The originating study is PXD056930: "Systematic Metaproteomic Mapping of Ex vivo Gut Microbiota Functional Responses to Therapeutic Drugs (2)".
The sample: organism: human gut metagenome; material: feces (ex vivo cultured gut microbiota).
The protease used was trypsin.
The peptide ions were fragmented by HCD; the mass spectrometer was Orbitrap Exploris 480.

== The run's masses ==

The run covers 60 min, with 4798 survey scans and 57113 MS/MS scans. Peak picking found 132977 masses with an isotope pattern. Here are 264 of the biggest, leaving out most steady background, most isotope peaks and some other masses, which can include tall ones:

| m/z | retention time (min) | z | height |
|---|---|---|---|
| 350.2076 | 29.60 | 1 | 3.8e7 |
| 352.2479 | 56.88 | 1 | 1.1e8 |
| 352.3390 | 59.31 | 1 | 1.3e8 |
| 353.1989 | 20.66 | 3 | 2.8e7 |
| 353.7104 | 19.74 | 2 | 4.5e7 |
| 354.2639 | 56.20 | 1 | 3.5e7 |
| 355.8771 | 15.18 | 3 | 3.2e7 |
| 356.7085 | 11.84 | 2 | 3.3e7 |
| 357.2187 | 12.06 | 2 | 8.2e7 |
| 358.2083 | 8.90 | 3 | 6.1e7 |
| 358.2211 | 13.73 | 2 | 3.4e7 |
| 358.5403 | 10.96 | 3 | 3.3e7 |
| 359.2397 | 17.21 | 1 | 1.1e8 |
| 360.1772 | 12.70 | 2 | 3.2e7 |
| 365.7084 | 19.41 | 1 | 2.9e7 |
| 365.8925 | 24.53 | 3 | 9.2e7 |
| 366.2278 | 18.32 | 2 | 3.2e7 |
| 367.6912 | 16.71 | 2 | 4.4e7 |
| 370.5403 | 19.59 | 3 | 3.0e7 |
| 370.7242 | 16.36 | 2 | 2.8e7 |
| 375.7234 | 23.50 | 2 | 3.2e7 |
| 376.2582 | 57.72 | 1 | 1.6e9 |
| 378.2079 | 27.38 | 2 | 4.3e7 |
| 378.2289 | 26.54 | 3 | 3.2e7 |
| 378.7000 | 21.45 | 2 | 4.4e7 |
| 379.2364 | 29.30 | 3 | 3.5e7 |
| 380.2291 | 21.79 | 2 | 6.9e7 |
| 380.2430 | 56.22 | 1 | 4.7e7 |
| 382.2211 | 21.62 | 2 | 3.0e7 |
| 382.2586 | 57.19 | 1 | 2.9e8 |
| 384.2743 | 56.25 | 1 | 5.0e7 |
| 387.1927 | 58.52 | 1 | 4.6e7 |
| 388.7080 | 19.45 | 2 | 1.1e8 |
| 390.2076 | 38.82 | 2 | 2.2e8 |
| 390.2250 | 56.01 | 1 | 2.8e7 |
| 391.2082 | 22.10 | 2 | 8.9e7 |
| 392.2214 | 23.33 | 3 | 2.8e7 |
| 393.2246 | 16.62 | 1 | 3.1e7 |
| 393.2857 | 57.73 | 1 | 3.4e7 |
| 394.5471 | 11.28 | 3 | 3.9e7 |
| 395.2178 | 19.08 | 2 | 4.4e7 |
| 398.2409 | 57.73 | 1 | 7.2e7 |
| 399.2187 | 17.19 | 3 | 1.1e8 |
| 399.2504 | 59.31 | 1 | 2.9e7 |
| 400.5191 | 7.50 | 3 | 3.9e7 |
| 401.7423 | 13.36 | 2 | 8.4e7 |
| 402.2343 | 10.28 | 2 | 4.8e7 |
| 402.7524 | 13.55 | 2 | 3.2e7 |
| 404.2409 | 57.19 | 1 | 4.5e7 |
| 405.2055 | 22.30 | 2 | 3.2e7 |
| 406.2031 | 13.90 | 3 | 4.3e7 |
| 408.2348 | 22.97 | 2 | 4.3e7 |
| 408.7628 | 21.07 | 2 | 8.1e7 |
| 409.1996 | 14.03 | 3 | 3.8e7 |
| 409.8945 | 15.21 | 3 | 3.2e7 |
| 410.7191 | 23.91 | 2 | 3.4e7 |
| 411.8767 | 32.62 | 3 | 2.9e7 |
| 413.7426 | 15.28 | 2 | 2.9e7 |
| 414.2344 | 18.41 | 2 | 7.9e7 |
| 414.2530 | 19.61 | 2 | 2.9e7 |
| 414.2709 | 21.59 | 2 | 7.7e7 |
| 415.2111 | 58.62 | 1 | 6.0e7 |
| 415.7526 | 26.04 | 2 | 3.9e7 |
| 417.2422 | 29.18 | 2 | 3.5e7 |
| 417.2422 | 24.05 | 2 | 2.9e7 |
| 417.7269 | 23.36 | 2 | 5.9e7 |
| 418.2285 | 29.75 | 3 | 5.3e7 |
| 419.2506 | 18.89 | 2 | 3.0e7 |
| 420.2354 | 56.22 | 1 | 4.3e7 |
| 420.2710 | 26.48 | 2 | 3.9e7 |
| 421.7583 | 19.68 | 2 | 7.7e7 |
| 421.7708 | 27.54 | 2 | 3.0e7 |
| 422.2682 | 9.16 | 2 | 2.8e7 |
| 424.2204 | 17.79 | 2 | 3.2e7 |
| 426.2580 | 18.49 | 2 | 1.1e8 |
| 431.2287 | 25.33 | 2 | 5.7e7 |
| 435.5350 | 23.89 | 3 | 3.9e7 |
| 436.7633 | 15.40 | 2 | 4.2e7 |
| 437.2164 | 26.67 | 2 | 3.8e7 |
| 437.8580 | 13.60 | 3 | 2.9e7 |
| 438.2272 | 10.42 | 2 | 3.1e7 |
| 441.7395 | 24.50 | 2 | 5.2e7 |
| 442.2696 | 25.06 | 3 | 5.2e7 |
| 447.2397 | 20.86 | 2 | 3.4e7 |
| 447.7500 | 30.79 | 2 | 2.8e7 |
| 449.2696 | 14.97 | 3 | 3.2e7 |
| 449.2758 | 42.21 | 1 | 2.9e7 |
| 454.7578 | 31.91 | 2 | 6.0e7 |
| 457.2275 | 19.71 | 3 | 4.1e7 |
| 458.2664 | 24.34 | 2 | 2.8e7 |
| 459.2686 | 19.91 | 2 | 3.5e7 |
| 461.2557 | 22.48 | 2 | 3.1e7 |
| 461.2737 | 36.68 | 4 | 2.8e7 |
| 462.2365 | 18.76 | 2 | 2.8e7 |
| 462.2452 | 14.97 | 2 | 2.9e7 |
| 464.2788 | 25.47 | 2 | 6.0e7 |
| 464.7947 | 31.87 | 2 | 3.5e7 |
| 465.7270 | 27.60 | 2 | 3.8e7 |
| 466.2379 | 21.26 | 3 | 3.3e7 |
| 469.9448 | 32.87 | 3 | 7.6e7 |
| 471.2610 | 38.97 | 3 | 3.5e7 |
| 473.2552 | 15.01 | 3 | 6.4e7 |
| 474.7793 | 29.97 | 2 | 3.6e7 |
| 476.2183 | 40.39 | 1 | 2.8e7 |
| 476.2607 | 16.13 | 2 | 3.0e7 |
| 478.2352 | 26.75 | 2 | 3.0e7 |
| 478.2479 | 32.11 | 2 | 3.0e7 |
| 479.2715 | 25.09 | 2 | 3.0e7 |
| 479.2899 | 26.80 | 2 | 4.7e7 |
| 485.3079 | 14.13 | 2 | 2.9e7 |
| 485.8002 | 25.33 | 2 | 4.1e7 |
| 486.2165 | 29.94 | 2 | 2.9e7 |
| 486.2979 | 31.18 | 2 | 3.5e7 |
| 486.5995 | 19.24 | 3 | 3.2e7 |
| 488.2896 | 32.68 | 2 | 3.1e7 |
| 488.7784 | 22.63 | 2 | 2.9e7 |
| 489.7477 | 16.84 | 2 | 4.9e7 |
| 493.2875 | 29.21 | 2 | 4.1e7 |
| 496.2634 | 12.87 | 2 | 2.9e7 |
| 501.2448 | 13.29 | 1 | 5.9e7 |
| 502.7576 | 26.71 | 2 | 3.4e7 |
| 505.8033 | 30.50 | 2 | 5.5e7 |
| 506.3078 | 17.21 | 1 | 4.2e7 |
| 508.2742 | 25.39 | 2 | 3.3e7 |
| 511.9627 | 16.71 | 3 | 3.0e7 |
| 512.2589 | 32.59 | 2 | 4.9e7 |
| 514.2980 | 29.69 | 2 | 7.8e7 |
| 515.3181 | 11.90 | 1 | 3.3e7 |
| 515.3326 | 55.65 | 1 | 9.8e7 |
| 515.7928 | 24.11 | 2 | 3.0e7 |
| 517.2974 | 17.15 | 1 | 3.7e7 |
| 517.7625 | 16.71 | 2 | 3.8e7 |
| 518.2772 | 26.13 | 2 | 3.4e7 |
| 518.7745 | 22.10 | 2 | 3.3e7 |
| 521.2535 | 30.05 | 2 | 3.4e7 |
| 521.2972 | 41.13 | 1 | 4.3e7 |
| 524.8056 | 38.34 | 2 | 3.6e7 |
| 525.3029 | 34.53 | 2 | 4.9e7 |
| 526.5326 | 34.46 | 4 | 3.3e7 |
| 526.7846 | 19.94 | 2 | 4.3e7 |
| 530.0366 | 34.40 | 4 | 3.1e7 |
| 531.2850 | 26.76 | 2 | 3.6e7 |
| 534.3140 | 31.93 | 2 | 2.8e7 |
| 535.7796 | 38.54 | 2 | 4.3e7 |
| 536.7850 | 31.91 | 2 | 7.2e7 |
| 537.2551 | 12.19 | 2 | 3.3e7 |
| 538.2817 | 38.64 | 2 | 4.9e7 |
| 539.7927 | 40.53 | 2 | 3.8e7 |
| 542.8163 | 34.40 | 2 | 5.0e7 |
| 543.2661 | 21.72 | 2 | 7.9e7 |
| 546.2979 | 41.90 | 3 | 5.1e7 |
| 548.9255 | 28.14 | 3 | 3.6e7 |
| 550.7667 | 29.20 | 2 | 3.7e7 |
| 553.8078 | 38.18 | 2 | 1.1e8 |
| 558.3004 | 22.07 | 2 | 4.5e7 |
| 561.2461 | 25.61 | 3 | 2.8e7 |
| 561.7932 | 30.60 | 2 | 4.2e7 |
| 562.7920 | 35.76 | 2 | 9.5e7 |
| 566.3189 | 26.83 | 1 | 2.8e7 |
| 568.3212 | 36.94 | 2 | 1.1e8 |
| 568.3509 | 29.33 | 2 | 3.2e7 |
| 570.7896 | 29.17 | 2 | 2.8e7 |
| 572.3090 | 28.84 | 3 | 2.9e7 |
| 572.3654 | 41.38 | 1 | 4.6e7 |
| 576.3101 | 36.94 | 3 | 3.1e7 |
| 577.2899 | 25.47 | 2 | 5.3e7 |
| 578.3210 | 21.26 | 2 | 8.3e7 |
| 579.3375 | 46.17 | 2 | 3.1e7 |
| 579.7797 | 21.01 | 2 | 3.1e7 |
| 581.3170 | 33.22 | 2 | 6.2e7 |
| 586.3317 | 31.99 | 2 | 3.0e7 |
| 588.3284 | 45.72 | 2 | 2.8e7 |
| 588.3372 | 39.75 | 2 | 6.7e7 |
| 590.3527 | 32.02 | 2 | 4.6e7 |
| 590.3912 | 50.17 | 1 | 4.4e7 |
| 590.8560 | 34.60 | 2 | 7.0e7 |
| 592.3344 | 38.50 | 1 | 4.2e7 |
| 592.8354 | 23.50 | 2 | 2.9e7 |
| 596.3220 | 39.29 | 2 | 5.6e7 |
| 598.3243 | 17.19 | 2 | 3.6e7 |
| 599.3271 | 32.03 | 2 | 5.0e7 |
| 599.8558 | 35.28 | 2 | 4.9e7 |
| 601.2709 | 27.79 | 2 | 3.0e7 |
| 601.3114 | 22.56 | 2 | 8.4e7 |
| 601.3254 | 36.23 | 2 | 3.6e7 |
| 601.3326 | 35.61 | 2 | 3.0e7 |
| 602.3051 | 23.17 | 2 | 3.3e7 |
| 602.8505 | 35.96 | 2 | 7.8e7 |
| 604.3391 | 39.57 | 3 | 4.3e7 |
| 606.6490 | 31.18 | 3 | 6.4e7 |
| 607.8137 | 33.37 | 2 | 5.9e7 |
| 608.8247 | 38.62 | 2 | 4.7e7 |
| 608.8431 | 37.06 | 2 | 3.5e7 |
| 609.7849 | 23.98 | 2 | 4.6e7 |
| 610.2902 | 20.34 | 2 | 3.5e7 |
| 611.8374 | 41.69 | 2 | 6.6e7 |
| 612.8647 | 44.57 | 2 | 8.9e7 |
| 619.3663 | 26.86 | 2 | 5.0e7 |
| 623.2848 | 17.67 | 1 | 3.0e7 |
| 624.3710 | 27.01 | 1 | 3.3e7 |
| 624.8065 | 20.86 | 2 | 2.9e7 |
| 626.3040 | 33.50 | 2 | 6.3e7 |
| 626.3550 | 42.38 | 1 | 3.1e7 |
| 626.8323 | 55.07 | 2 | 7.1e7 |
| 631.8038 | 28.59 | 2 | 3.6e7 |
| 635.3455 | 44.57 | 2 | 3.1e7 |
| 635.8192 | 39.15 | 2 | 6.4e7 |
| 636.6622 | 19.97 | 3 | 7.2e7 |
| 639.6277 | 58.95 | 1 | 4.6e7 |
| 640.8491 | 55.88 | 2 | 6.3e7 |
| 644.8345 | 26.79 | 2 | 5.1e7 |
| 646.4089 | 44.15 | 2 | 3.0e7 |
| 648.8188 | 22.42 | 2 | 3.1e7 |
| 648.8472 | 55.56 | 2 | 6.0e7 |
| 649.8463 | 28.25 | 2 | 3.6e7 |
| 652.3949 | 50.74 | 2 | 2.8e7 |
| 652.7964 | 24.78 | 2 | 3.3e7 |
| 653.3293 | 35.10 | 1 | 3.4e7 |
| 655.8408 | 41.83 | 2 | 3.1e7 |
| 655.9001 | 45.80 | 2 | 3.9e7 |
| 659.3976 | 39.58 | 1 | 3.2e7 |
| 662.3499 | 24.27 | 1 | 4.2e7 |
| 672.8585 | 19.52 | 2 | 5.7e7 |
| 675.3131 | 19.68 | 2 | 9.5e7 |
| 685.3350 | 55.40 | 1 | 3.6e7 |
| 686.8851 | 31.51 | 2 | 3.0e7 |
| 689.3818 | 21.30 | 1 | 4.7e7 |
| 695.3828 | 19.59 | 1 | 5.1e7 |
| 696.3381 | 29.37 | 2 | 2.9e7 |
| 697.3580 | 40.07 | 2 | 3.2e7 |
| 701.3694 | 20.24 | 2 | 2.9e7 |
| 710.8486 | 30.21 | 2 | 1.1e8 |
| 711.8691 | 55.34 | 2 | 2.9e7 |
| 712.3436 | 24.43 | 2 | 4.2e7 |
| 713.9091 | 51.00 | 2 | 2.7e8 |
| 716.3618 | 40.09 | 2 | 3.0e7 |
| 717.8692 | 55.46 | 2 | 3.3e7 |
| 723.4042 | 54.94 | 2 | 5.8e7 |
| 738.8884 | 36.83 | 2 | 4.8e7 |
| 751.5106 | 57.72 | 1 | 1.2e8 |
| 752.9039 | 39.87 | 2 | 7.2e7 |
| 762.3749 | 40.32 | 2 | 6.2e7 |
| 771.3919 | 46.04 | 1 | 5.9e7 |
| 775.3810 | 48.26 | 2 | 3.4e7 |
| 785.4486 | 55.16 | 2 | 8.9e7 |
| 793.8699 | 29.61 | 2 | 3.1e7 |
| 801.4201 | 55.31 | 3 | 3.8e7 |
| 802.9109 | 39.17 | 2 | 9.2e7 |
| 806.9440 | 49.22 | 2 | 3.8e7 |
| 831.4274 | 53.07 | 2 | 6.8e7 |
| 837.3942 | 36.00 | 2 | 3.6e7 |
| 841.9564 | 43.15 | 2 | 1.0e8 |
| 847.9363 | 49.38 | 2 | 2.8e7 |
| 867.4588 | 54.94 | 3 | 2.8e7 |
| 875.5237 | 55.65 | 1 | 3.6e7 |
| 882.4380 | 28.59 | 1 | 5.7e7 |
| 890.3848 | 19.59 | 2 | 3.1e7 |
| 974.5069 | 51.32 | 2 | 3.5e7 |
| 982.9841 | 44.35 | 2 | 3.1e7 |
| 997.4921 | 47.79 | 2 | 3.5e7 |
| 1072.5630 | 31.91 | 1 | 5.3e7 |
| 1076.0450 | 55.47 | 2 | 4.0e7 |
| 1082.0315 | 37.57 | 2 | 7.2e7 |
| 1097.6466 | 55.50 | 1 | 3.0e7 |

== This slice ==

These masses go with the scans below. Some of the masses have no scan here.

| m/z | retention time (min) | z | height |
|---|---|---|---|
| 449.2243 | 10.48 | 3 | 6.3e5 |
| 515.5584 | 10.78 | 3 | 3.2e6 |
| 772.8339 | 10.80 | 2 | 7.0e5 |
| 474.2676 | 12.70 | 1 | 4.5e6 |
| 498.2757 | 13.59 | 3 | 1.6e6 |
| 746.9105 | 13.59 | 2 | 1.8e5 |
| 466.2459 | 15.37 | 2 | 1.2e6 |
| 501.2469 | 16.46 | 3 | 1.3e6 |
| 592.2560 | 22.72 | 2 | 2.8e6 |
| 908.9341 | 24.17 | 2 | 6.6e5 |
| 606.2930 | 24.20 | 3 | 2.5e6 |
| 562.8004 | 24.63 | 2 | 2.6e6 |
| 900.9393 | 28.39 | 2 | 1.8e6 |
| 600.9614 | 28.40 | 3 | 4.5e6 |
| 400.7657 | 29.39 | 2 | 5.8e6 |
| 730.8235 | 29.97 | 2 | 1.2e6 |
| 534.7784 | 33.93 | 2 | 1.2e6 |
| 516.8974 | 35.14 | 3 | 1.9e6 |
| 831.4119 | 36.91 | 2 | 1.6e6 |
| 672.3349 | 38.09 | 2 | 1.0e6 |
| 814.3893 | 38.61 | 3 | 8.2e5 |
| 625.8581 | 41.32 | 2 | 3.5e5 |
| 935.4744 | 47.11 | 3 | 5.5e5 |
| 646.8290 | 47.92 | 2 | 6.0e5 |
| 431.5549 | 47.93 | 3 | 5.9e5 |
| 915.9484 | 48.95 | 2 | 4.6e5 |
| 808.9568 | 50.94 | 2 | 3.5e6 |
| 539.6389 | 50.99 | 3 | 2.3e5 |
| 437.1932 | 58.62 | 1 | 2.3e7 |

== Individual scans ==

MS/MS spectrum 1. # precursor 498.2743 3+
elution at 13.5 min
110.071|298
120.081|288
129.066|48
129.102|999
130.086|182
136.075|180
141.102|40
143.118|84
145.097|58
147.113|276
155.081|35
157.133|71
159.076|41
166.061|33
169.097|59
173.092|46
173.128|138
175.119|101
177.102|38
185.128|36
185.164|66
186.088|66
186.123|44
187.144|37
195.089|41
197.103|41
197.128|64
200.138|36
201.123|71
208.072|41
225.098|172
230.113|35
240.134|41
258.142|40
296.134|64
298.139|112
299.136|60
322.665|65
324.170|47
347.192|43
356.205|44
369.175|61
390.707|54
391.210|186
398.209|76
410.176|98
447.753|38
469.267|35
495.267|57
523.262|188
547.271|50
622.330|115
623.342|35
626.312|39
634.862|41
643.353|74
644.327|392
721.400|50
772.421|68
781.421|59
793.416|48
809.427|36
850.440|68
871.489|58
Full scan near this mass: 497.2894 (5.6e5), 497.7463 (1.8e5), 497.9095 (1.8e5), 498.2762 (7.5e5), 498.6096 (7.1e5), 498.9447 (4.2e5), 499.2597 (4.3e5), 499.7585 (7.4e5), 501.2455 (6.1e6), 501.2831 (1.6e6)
What each peak is: 147.113 (y1), 347.192 (y3), 547.271 (y5), 644.327 (y6), 322.665 (y6++), 772.421 (y7), 871.489 (y8), 634.862 (y12++), 469.267 (y13+++), 225.098 (b2), 296.134 (b3), 410.176 (b4), 523.262 (b5), 622.330 (b6), 721.400 (b7), 129.102 (y1-H2O), 130.086 (y1-NH3), 258.142 (y2-H2O), 626.312 (y6-H2O), 197.103 (a2), 495.267 (a5), 298.139 (internal-PAE), 369.175 (internal-PAEA), 110.071 (imm H)
Peptide candidates:
* SHANIVVKPAEAEK 0.99

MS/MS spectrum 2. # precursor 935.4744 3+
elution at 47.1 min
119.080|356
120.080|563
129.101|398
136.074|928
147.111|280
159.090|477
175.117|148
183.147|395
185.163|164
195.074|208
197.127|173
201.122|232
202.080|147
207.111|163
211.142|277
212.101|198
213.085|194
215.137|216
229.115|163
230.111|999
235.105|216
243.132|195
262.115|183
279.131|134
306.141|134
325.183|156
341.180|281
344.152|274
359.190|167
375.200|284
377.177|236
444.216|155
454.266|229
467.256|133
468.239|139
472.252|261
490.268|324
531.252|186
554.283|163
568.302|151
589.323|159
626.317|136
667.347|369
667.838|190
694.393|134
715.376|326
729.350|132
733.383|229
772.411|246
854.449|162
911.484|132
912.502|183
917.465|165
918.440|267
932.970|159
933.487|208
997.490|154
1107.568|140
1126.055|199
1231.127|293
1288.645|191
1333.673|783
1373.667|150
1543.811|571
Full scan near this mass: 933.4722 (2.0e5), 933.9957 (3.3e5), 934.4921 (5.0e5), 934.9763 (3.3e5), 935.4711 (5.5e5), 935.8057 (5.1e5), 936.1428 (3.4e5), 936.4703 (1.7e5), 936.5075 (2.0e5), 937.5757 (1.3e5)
What each peak is: 147.111 (y1), 694.393 (y5), 1107.568 (y9), 1333.673 (y11), 667.347 (y11++), 1543.811 (y13), 772.411 (y13++), 932.970 (y16++), 997.490 (y17++), 1126.055 (y19++), 1231.127 (y21++), 230.111 (b2), 344.152 (b3), 554.283 (b5), 129.101 (y1-H2O), 715.376 (y12-NH3++), 212.101 (b2-H2O), 213.085 (b2-NH3), 183.147 (internal-PI-CO), 211.142 (internal-PI), 215.137 (internal-IE-CO), 243.132 (internal-IE), 325.183 (internal-NPI), 468.239 (internal-PIEQ), 120.080 (imm F), 136.074 (imm Y)
Peptide candidates:
* TQNPIEQEGTYPLPEAQVDRFMLK 0.90

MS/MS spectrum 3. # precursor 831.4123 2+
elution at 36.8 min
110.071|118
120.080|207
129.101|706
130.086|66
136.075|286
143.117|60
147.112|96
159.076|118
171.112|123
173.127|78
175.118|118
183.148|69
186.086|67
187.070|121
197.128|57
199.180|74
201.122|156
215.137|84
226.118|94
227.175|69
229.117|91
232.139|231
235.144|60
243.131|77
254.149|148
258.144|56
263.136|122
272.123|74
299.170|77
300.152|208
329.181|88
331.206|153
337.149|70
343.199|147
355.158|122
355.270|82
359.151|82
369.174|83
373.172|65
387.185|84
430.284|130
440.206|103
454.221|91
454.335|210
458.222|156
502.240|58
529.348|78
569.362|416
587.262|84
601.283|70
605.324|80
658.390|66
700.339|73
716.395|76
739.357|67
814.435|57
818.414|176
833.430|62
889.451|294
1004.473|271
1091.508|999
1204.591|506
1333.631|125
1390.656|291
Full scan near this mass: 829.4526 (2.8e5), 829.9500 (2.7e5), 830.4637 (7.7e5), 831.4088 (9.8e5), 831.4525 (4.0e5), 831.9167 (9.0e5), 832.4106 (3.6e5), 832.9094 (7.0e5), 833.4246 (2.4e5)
What each peak is: 175.118 (y1), 232.139 (y2), 331.206 (y3), 529.348 (y5), 658.390 (y6), 818.414 (y7), 889.451 (y8), 1004.473 (y9), 1091.508 (y10), 1204.591 (y11), 1333.631 (y12), 1390.656 (y13), 159.076 (b2), 329.181 (b4), 458.222 (b5), 254.149 (b3-H2O), 143.117 (internal-LG-CO), 171.112 (internal-LG), 173.127 (internal-SL-CO), 187.070 (internal-GE), 201.122 (internal-SL), 215.137 (internal-EI-CO), 229.117 (internal-EV), 243.131 (internal-EI), 258.144 (internal-SLG), 300.152 (internal-LGE), 387.185 (internal-SLGE)
Peptide candidates:
* ASLGEISDAC[Carbamidomethyl]EVVVGR 0.99

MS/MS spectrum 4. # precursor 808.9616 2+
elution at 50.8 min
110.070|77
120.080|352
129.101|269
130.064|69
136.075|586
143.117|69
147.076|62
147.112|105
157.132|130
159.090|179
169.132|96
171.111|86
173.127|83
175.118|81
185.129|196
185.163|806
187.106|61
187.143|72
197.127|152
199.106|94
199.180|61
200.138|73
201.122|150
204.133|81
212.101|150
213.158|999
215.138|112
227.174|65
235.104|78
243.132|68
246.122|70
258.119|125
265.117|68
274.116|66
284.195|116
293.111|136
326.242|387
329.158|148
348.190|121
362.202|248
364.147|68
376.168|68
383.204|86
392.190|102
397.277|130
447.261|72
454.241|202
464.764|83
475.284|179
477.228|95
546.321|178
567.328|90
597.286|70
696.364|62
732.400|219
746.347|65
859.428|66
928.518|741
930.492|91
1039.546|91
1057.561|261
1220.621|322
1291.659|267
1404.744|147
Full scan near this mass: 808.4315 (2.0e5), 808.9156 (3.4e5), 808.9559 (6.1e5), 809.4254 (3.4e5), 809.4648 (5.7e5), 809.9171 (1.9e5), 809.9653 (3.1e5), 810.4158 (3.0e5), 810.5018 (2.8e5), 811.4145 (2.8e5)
What each peak is: 147.112 (y1), 204.133 (y2), 362.202 (y4), 475.284 (y5), 546.321 (y6), 732.400 (y7), 928.518 (y9), 464.764 (y9++), 1057.561 (y10), 1220.621 (y11), 1291.659 (y12), 1404.744 (y13), 213.158 (b2), 326.242 (b3), 397.277 (b4), 129.101 (y1-H2O), 187.106 (y2-NH3), 1039.546 (y10-H2O), 185.163 (a2), 143.117 (internal-IG-CO), 157.132 (internal-LA-CO), 169.132 (internal-PV-CO), 171.111 (internal-IG), 185.129 (internal-LA), 197.127 (internal-PV), 235.104 (internal-AY), 258.119 (internal-WA), 265.117 (internal-YE-CO), 284.195 (internal-VLA), 293.111 (internal-YE), 348.190 (internal-LAY), 364.147 (internal-AYE), 383.204 (internal-PVW), 454.241 (internal-PVWA), 477.228 (internal-LAYE), 567.328 (internal-PVWAI), 136.075 (imm Y), 159.090 (imm W)
Peptide candidates:
* IVLAYEPVWAIGTGK 0.90

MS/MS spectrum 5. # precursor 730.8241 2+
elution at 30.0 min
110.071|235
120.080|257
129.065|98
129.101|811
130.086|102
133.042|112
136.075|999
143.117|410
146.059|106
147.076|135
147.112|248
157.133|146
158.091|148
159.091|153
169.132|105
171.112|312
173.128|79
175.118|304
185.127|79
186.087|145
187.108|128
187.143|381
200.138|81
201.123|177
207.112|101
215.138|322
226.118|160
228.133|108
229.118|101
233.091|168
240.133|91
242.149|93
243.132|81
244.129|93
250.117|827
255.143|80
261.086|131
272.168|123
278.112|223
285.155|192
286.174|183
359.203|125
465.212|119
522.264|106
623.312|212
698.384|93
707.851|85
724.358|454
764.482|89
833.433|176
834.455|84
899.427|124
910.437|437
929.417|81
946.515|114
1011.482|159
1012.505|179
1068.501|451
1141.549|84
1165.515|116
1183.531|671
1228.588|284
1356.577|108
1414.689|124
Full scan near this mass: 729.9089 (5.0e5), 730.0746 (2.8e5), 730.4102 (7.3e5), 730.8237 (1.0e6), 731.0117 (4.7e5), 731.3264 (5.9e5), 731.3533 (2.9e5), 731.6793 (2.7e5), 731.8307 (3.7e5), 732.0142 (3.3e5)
What each peak is: 175.118 (y1), 272.168 (y2), 359.203 (y3), 522.264 (y4), 623.312 (y5), 724.358 (y6), 910.437 (y7), 1011.482 (y8), 1068.501 (y9), 1183.531 (y10), 278.112 (b2), 158.091 (y1-NH3), 255.143 (y2-NH3), 1165.515 (y10-H2O), 261.086 (b2-NH3), 250.117 (a2), 136.075 (imm Y), 159.091 (imm W)
Peptide candidates:
* NYDGTWTTYSPR 0.99

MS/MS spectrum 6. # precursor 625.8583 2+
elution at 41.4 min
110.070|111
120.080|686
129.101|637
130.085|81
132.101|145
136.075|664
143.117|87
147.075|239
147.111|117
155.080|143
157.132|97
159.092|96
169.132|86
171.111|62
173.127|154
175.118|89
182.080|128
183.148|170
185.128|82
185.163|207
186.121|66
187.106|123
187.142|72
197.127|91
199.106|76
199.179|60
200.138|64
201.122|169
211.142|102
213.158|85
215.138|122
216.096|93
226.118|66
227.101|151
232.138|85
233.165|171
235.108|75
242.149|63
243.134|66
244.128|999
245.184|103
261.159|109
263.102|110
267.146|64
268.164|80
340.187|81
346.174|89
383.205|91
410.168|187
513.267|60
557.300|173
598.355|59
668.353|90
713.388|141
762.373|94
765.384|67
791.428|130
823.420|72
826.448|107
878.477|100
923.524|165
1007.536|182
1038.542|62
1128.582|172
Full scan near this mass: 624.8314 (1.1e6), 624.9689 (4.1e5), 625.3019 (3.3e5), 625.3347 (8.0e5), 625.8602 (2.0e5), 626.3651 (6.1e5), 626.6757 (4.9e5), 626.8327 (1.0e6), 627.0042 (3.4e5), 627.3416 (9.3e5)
What each peak is: 175.118 (y1), 232.138 (y2), 557.300 (y5), 713.388 (y7), 923.524 (y9), 1038.542 (y10), 213.158 (b2), 185.163 (a2)
Peptide candidates:
* VIDPLGVPLDGR 0.90

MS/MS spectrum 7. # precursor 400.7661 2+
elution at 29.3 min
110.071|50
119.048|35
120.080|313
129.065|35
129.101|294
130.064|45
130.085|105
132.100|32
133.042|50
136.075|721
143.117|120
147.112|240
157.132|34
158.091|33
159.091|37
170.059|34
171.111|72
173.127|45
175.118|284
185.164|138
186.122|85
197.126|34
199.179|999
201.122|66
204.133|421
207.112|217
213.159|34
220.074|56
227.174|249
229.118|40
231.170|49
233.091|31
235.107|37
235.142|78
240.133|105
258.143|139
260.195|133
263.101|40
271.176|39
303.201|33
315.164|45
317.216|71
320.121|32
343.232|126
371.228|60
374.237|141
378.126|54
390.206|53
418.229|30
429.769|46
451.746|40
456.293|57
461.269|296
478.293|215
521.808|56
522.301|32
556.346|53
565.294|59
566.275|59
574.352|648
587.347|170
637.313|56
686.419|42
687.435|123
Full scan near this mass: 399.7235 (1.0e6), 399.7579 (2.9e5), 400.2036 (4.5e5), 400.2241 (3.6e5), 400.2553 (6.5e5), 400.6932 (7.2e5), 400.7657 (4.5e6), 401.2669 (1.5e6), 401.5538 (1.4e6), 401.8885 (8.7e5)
What each peak is: -
Peptide candidates: unassigned

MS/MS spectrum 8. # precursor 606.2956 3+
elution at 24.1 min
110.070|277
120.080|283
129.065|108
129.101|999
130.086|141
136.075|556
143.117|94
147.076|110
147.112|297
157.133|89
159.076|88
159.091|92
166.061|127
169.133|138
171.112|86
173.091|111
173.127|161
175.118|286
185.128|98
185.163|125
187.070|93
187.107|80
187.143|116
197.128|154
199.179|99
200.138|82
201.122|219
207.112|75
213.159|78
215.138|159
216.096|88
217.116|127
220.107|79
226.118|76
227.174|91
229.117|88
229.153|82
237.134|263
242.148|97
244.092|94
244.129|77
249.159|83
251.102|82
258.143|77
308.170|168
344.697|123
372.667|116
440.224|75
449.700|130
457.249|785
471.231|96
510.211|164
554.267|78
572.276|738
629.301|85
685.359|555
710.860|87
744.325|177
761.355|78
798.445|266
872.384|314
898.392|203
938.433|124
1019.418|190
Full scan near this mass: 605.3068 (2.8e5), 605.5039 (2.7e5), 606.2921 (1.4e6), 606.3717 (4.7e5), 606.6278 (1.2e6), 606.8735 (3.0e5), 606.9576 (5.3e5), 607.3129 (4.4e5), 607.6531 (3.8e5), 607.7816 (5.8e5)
What each peak is: 175.118 (y1), 457.249 (y4), 685.359 (y6), 798.445 (y7), 237.134 (b2), 308.170 (b3), 471.231 (b4), 572.276 (b5), 629.301 (b6), 744.325 (b7), 372.667 (b7++), 872.384 (b8), 1019.418 (b9), 510.211 (b9++), 440.224 (y4-NH3), 554.267 (b5-H2O), 159.076 (internal-TG), 199.179 (internal-IL-CO), 201.122 (internal-LD-CO), 216.096 (internal-DQ-CO), 226.118 (internal-PQ), 227.174 (internal-IL), 229.117 (internal-LD), 244.092 (internal-DQ), 110.070 (imm H), 136.075 (imm Y)
Peptide candidates:
* VHAYTGDQM[Oxidation]ILDGPQR 0.99

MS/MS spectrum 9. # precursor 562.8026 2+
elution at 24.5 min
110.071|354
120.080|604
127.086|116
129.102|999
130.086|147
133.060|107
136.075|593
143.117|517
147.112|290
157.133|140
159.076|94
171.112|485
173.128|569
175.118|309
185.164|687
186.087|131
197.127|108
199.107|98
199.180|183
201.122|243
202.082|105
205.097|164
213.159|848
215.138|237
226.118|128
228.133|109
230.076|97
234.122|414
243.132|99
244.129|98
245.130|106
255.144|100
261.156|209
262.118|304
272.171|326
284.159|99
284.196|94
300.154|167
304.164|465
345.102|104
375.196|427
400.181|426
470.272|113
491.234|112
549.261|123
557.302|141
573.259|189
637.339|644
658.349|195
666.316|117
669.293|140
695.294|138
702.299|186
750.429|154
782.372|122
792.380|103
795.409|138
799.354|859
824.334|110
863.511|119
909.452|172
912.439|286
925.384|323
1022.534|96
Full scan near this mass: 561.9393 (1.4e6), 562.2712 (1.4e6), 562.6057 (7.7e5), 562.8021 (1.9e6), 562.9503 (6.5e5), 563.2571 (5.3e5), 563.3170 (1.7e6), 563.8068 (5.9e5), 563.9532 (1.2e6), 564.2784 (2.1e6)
What each peak is: 175.118 (y1), 272.171 (y2), 573.259 (y5), 702.299 (y6), 799.354 (y7), 400.181 (y7++), 912.439 (y8), 213.159 (b2), 255.144 (y2-NH3), 185.164 (a2)
Peptide candidates:
* IVLPEGDEPR 0.90

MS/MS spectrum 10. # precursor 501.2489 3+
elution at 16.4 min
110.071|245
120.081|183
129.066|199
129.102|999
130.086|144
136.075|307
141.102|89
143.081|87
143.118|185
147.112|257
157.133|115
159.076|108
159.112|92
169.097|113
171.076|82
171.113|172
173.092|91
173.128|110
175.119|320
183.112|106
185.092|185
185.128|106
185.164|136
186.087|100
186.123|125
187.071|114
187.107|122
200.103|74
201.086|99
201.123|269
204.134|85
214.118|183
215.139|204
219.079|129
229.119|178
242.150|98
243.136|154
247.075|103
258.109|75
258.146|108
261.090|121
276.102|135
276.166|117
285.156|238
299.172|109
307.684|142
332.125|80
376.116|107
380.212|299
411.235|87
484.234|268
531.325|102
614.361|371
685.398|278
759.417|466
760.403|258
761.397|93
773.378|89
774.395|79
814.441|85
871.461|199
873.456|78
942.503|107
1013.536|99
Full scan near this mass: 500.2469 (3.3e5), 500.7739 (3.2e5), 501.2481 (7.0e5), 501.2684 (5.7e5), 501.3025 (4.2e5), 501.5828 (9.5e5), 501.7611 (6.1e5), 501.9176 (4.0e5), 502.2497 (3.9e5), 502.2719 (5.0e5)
What each peak is: 147.112 (y1), 204.134 (y2), 614.361 (y6), 307.684 (y6++), 685.398 (y7), 814.441 (y8), 871.461 (y9), 942.503 (y10), 1013.536 (y11), 229.119 (b2), 129.102 (y1-H2O), 130.086 (y1-NH3), 186.123 (y2-H2O), 187.107 (y2-NH3), 299.172 (y6-NH3++), 201.123 (a2), 200.103 (internal-AAG), 258.109 (internal-AGE), 332.125 (internal-MEA), 376.116 (internal-DME), 411.235 (internal-PANK)
Peptide candidates:
* IDMEAAGEAPANKGK 0.99

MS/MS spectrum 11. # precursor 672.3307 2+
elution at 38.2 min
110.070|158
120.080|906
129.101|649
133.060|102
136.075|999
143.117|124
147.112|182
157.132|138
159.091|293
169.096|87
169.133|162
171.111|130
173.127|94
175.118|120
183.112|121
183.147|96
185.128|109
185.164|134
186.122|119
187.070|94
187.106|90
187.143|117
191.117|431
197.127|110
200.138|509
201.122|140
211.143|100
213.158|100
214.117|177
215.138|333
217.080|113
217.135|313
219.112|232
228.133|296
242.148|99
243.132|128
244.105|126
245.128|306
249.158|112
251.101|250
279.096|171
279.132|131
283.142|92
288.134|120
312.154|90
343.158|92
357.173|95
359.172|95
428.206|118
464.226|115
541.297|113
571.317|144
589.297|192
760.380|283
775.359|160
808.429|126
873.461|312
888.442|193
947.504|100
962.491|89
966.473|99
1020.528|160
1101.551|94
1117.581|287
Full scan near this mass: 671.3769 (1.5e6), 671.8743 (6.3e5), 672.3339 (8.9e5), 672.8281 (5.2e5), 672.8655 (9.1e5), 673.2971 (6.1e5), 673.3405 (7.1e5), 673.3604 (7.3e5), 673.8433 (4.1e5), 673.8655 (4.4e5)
What each peak is: 571.317 (y6), 962.491 (y9), 219.112 (b2), 191.117 (a2), 283.142 (internal-GPQ), 120.080 (imm F), 136.075 (imm Y)
Peptide candidates:
* AFYDYLKGPQAA 0.35
* PFGGPPGDELTTR 0.15
Another sequence also explains some of the peaks.

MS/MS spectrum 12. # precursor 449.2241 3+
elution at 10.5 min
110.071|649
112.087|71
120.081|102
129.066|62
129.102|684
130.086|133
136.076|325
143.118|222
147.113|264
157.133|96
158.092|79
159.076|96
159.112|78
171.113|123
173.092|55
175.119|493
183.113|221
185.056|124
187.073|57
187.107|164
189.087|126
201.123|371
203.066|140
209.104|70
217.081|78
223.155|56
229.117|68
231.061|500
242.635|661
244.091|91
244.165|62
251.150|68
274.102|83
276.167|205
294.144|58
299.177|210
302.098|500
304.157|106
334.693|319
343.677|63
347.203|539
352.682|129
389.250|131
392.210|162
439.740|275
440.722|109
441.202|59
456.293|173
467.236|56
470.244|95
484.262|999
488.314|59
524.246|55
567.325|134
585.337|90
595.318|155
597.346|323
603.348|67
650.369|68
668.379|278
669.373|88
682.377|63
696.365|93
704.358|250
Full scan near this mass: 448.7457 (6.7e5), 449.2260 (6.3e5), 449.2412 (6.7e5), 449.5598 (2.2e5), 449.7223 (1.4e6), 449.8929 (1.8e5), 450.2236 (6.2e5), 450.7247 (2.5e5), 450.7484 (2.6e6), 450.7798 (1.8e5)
What each peak is: 175.119 (y1), 470.244 (y4), 304.157 (y5++), 704.358 (y6), 352.682 (y6++), 171.113 (b2), 158.092 (y1-NH3), 343.677 (y6-H2O++), 143.118 (a2), 110.071 (imm H), 112.087 (imm R-NH3)
Peptide candidates:
* VAGDLADPHGTHR 0.60

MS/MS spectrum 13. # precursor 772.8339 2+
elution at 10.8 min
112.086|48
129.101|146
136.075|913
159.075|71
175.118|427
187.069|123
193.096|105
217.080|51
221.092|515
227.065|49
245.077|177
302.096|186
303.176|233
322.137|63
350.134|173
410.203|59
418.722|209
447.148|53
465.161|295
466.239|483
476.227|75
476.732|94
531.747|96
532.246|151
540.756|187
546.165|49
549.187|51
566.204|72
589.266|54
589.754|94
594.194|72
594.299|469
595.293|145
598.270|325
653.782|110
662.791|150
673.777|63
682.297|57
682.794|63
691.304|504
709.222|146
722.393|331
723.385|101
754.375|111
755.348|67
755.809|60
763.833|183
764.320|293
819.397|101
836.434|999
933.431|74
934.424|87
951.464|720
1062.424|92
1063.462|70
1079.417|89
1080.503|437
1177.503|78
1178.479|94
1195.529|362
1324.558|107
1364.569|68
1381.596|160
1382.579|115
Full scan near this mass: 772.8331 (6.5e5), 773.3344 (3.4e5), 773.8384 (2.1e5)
What each peak is: 175.118 (y1), 303.176 (y2), 466.239 (y3), 594.299 (y4), 722.393 (y5), 836.434 (y6), 418.722 (y6++), 951.464 (y7), 1080.503 (y8), 540.756 (y8++), 1195.529 (y9), 598.270 (y9++), 662.791 (y10++), 1381.596 (y11), 691.304 (y11++), 221.092 (b2), 350.134 (b3), 465.161 (b4), 709.222 (b6), 1079.417 (b9), 531.747 (y8-H2O++), 532.246 (y8-NH3++), 589.266 (y9-H2O++), 589.754 (y9-NH3++), 653.782 (y10-H2O++), 1364.569 (y11-NH3), 682.297 (y11-H2O++), 682.794 (y11-NH3++), 447.148 (b4-H2O), 193.096 (a2), 322.137 (a3), 763.833 (precursor-H2O++), 764.320 (precursor-NH3++), 159.075 (internal-GE-CO), 187.069 (internal-GE), 217.080 (internal-ED-CO), 227.065 (internal-ED-H2O), 245.077 (internal-ED), 302.096 (internal-GED), 112.086 (imm R-NH3), 136.075 (imm Y)
Peptide candidates:
* YGEDEN[Deamidated]NKQYQR 0.99

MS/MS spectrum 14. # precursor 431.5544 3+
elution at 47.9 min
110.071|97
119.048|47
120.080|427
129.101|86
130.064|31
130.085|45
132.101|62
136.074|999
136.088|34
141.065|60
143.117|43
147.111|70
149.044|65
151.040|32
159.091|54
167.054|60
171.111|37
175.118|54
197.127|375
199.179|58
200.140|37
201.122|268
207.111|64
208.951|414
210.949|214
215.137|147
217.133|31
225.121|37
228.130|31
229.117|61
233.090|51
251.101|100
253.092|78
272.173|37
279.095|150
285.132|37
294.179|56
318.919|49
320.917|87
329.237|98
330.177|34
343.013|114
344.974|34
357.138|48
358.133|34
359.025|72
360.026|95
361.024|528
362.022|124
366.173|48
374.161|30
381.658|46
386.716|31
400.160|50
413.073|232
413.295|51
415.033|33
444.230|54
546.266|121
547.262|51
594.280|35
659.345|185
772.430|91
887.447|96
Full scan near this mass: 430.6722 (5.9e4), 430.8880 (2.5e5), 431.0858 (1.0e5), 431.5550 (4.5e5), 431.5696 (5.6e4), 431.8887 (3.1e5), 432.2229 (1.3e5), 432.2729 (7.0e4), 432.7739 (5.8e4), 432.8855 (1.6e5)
What each peak is: 147.111 (y1), 294.179 (y2), 546.266 (y4), 659.345 (y5), 330.177 (y5++), 772.430 (y6), 386.716 (y6++), 887.447 (y7), 444.230 (y7++), 129.101 (y1-H2O), 130.085 (y1-NH3), 225.121 (b2-H2O), 215.137 (a2), 366.173 (internal-LDH), 400.160 (internal-DHF), 110.071 (imm H), 120.080 (imm F), 136.074 (imm Y)
Peptide candidates:
* ELYDLLDHFK 0.99

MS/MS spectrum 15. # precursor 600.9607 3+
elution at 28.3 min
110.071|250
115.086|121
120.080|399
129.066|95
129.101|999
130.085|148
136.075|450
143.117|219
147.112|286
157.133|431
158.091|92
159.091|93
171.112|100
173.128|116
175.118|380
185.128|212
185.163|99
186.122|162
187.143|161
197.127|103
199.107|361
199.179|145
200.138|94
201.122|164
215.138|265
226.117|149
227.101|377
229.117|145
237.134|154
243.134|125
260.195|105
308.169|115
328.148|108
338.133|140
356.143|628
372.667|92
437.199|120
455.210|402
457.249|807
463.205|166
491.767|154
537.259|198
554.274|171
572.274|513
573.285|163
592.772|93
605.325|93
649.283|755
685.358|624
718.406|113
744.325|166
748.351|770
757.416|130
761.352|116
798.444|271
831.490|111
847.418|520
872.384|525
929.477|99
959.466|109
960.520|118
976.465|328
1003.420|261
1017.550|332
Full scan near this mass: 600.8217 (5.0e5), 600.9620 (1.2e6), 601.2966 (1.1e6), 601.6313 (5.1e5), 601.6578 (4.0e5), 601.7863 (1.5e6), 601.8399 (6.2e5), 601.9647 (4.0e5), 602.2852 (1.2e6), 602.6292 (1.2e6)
Compared with scan 8, this peptide measures about 16.00 Da lighter. Recurring here: that scan's b5, b7, b7++, b8, y1, y4, y6 and y7. Moved by the same mass: that scan's b9 to 1003.420.
What each peak is: 175.118 (y1), 457.249 (y4), 685.358 (y6), 798.444 (y7), 929.477 (y8), 237.134 (b2), 308.169 (b3), 572.274 (b5), 744.325 (b7), 372.667 (b7++), 872.384 (b8), 1003.420 (b9), 158.091 (y1-NH3), 554.274 (b5-H2O), 110.071 (imm H), 136.075 (imm Y)
Peptide candidates:
* VHAYTGDQMILDGPQR 0.99

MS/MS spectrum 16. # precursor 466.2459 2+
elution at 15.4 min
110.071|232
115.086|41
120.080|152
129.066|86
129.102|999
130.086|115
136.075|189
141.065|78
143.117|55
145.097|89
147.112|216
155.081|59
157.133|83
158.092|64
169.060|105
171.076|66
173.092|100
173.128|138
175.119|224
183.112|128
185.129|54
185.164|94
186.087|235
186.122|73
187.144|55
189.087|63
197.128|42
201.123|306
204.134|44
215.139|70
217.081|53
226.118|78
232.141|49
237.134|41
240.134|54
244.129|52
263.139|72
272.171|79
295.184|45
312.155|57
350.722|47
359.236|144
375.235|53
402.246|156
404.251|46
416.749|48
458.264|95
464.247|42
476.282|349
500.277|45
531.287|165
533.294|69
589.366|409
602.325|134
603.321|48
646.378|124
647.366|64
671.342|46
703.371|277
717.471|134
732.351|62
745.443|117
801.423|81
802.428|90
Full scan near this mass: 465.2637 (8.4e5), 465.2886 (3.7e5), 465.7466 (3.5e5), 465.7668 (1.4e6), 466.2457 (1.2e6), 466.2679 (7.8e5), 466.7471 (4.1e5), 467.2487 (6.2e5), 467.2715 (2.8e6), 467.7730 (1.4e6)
What each peak is: 175.119 (y1), 232.141 (y2), 402.246 (y4), 531.287 (y5), 602.325 (y6), 703.371 (y7), 158.092 (y1-NH3), 312.155 (b3-H2O), 201.123 (a2)
Peptide candidates:
* EVTAEGIGR 0.99

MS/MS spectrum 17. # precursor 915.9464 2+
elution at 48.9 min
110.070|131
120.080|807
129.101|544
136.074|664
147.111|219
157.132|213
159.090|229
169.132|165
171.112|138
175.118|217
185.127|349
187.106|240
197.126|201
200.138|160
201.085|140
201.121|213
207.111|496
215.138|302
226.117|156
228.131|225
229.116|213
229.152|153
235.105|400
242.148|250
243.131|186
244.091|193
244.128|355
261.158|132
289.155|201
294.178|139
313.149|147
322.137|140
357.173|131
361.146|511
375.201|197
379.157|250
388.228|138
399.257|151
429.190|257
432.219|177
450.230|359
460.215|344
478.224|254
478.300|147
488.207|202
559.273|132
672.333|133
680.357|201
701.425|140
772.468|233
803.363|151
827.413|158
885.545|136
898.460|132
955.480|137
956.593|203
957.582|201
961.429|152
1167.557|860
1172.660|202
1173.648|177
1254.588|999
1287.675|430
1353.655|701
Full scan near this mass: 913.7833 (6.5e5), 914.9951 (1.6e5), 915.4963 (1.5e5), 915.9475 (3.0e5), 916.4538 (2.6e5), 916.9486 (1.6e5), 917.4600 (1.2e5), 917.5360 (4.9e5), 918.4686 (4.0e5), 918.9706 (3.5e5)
What each peak is: 147.111 (y1), 294.178 (y2), 478.300 (y4), 680.357 (y6), 955.480 (y8), 1167.557 (y10), 1254.588 (y11), 1353.655 (y12), 235.105 (b2), 322.137 (b3), 379.157 (b4), 478.224 (b5), 129.101 (y1-H2O), 361.146 (b4-H2O), 460.215 (b5-H2O), 207.111 (a2), 450.230 (a5), 226.117 (internal-SGV-H2O), 244.128 (internal-SGV), 488.207 (internal-PDQF), 120.080 (imm F)
Peptide candidates:
* SFSGVVSPDQFSDLAFK 0.99

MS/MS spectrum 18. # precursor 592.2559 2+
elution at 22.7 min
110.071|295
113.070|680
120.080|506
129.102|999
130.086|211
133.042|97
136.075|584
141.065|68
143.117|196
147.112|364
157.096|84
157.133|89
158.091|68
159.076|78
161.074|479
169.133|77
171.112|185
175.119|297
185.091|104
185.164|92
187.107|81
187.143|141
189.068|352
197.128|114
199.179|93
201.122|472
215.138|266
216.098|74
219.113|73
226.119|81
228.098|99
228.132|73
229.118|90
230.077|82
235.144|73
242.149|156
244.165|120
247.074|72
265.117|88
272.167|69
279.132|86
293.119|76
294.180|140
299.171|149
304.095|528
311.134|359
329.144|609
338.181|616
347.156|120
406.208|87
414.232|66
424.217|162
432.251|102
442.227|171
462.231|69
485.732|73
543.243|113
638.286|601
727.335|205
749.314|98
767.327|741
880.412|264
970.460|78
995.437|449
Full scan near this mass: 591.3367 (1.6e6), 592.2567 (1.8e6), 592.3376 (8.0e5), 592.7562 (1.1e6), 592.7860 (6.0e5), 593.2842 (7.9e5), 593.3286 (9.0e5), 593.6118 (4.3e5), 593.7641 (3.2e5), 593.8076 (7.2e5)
What each peak is: 175.119 (y1), 338.181 (y2), 638.286 (y5), 767.327 (y6), 880.412 (y7), 995.437 (y8), 189.068 (b2), 304.095 (b3), 158.091 (y1-NH3), 311.134 (y5-NH3++), 749.314 (y6-H2O), 161.074 (a2), 136.075 (imm Y)
Peptide candidates:
* GMDIEGQDYR 0.99

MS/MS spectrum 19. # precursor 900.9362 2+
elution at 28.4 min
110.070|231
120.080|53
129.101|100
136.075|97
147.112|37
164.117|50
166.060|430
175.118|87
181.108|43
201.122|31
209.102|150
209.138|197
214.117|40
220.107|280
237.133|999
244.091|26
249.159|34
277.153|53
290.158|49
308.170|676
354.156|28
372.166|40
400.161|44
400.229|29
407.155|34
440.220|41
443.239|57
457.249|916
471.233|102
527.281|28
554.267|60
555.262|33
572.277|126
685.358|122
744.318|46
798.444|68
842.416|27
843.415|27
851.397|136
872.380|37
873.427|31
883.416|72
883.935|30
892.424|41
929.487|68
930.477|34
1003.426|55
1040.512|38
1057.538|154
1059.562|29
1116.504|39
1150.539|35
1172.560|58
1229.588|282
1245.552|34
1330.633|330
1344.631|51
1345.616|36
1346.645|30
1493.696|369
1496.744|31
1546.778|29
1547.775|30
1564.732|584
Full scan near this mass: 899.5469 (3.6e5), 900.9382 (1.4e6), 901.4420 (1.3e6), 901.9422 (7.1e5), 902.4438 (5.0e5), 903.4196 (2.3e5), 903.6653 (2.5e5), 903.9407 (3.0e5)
Same neutral mass as scan 15, at another charge and at about the same time. Shared peaks include scan 15's b7, b8, b9, y1, y4, y6, y7 and y8.
What each peak is: 175.118 (y1), 400.229 (y3), 457.249 (y4), 685.358 (y6), 798.444 (y7), 929.487 (y8), 1057.538 (y9), 1172.560 (y10), 1330.633 (y12), 1493.696 (y13), 1564.732 (y14), 851.397 (y15++), 237.133 (b2), 308.170 (b3), 471.233 (b4), 572.277 (b5), 744.318 (b7), 872.380 (b8), 1003.426 (b9), 1116.504 (b10), 1229.588 (b11), 1344.631 (b12), 440.220 (y4-NH3), 1040.512 (y9-NH3), 290.158 (b3-H2O), 554.267 (b5-H2O), 209.138 (a2), 443.239 (a4), 892.424 (precursor-NH3++), 181.108 (internal-HA-CO), 209.102 (internal-HA), 244.091 (internal-DQ), 372.166 (internal-HAY), 110.070 (imm H), 136.075 (imm Y)
Peptide candidates:
* VHAYTGDQMILDGPQR 0.99

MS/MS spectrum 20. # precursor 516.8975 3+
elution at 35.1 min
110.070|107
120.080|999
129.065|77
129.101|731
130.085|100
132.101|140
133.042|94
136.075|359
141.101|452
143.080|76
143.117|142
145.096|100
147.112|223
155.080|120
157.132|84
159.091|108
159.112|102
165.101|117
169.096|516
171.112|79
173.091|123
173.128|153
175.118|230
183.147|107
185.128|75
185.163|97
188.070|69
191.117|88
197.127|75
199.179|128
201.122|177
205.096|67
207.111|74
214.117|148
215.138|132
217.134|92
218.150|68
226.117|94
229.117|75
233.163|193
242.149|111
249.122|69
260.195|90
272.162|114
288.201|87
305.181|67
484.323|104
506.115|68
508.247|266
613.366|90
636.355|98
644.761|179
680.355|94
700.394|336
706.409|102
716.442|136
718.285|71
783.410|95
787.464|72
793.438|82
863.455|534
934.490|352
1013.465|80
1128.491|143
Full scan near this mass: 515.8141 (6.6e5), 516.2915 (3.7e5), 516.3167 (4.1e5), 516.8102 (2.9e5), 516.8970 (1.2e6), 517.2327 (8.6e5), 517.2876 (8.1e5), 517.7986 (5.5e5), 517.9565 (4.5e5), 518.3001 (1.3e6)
What each peak is: 175.118 (y1), 226.117 (y3++), 508.247 (y4), 783.410 (y6), 1013.465 (y8), 1128.491 (y9), 644.761 (y10++), 233.163 (a2), 506.115 (internal-C[Carbamidomethyl]DDD), 120.080 (imm F), 133.042 (imm C(cam))
Peptide candidates:
* IFC[Carbamidomethyl]DDDFKGFER 0.99

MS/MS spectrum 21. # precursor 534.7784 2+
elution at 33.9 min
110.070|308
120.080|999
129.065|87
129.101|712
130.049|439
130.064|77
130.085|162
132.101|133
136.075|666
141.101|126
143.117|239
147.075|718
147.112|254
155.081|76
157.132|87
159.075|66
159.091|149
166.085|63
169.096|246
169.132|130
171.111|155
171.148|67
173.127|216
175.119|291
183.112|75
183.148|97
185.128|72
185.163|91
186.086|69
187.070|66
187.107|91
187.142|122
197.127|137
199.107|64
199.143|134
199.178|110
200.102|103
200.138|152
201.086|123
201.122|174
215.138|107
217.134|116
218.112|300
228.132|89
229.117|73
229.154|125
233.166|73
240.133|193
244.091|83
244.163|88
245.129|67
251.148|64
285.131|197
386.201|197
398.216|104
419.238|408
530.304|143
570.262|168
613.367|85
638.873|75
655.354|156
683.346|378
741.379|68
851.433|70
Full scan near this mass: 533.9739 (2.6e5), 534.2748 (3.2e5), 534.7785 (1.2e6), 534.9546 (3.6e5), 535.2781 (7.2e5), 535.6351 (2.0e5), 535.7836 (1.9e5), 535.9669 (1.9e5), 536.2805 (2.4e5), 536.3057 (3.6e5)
What each peak is: 147.075 (y1), 218.112 (y2), 386.201 (y4), 285.131 (b2), 398.216 (b3), 570.262 (b5), 683.346 (b6), 851.433 (b8), 129.065 (y1-H2O), 130.049 (y1-NH3), 200.102 (y2-H2O), 201.086 (y2-NH3), 655.354 (a6), 240.133 (internal-PAA), 110.070 (imm H), 120.080 (imm F)
Peptide candidates:
* FHLDGIPAAQ 0.99

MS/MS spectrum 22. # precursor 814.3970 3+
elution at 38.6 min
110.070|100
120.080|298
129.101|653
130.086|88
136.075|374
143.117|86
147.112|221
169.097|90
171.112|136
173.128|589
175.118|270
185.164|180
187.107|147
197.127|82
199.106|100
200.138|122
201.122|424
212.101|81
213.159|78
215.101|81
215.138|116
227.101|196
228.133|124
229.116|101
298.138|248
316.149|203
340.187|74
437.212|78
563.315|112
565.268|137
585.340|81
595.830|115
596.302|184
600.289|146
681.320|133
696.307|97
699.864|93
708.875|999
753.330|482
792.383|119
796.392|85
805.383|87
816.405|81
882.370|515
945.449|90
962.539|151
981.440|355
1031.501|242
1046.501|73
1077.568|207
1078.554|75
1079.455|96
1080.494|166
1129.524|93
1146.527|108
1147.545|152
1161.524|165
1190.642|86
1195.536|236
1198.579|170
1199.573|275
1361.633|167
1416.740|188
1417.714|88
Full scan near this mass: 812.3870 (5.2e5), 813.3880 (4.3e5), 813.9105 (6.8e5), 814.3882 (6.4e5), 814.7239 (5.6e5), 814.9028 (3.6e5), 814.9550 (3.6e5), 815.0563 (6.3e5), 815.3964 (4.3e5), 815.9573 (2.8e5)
What each peak is: 175.118 (y1), 437.212 (y3), 565.268 (y4), 696.307 (y5), 753.330 (y6), 882.370 (y7), 981.440 (y8), 1195.536 (y10), 201.122 (b2), 816.405 (b8), 945.449 (b9), 1046.501 (b10), 1147.545 (b11), 1361.633 (b13), 681.320 (b13++), 1129.524 (b11-H2O), 173.128 (a2), 298.138 (internal-TVD-H2O), 316.149 (internal-TVD), 120.080 (imm F)
Peptide candidates:
* TVEEAKGTETTVDVVEGMQFDR 0.90

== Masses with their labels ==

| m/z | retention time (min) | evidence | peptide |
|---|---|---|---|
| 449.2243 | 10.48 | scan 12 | VAGDLADPHGTHR (uncertain) |
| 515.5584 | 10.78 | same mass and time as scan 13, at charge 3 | YGEDEN[Deamidated]NKQYQR |
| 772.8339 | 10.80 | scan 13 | YGEDEN[Deamidated]NKQYQR |
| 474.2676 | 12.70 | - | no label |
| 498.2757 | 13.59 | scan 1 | SHANIVVKPAEAEK |
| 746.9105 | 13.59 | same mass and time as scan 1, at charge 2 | SHANIVVKPAEAEK |
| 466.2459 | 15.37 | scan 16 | EVTAEGIGR |
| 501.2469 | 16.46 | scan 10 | IDMEAAGEAPANKGK |
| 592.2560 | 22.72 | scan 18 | GMDIEGQDYR |
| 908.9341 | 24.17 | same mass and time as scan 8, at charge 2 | VHAYTGDQM[Oxidation]ILDGPQR |
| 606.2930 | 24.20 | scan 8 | VHAYTGDQM[Oxidation]ILDGPQR |
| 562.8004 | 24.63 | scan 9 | IVLPEGDEPR |
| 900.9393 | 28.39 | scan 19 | VHAYTGDQMILDGPQR |
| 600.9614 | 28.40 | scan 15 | VHAYTGDQMILDGPQR |
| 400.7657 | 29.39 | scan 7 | no label |
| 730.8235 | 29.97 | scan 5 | NYDGTWTTYSPR |
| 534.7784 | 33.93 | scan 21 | FHLDGIPAAQ |
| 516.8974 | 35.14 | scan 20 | IFC[Carbamidomethyl]DDDFKGFER |
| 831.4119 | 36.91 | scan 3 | ASLGEISDAC[Carbamidomethyl]EVVVGR |
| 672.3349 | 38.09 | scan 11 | AFYDYLKGPQAA (only a guess) |
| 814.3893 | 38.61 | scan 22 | TVEEAKGTETTVDVVEGMQFDR |
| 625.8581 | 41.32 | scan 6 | VIDPLGVPLDGR |
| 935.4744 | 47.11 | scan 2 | TQNPIEQEGTYPLPEAQVDRFMLK |
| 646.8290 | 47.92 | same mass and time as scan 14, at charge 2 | ELYDLLDHFK |
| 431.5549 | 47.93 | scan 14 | ELYDLLDHFK |
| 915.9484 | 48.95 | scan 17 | SFSGVVSPDQFSDLAFK |
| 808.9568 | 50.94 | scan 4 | IVLAYEPVWAIGTGK |
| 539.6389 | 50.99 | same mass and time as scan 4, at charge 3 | IVLAYEPVWAIGTGK |
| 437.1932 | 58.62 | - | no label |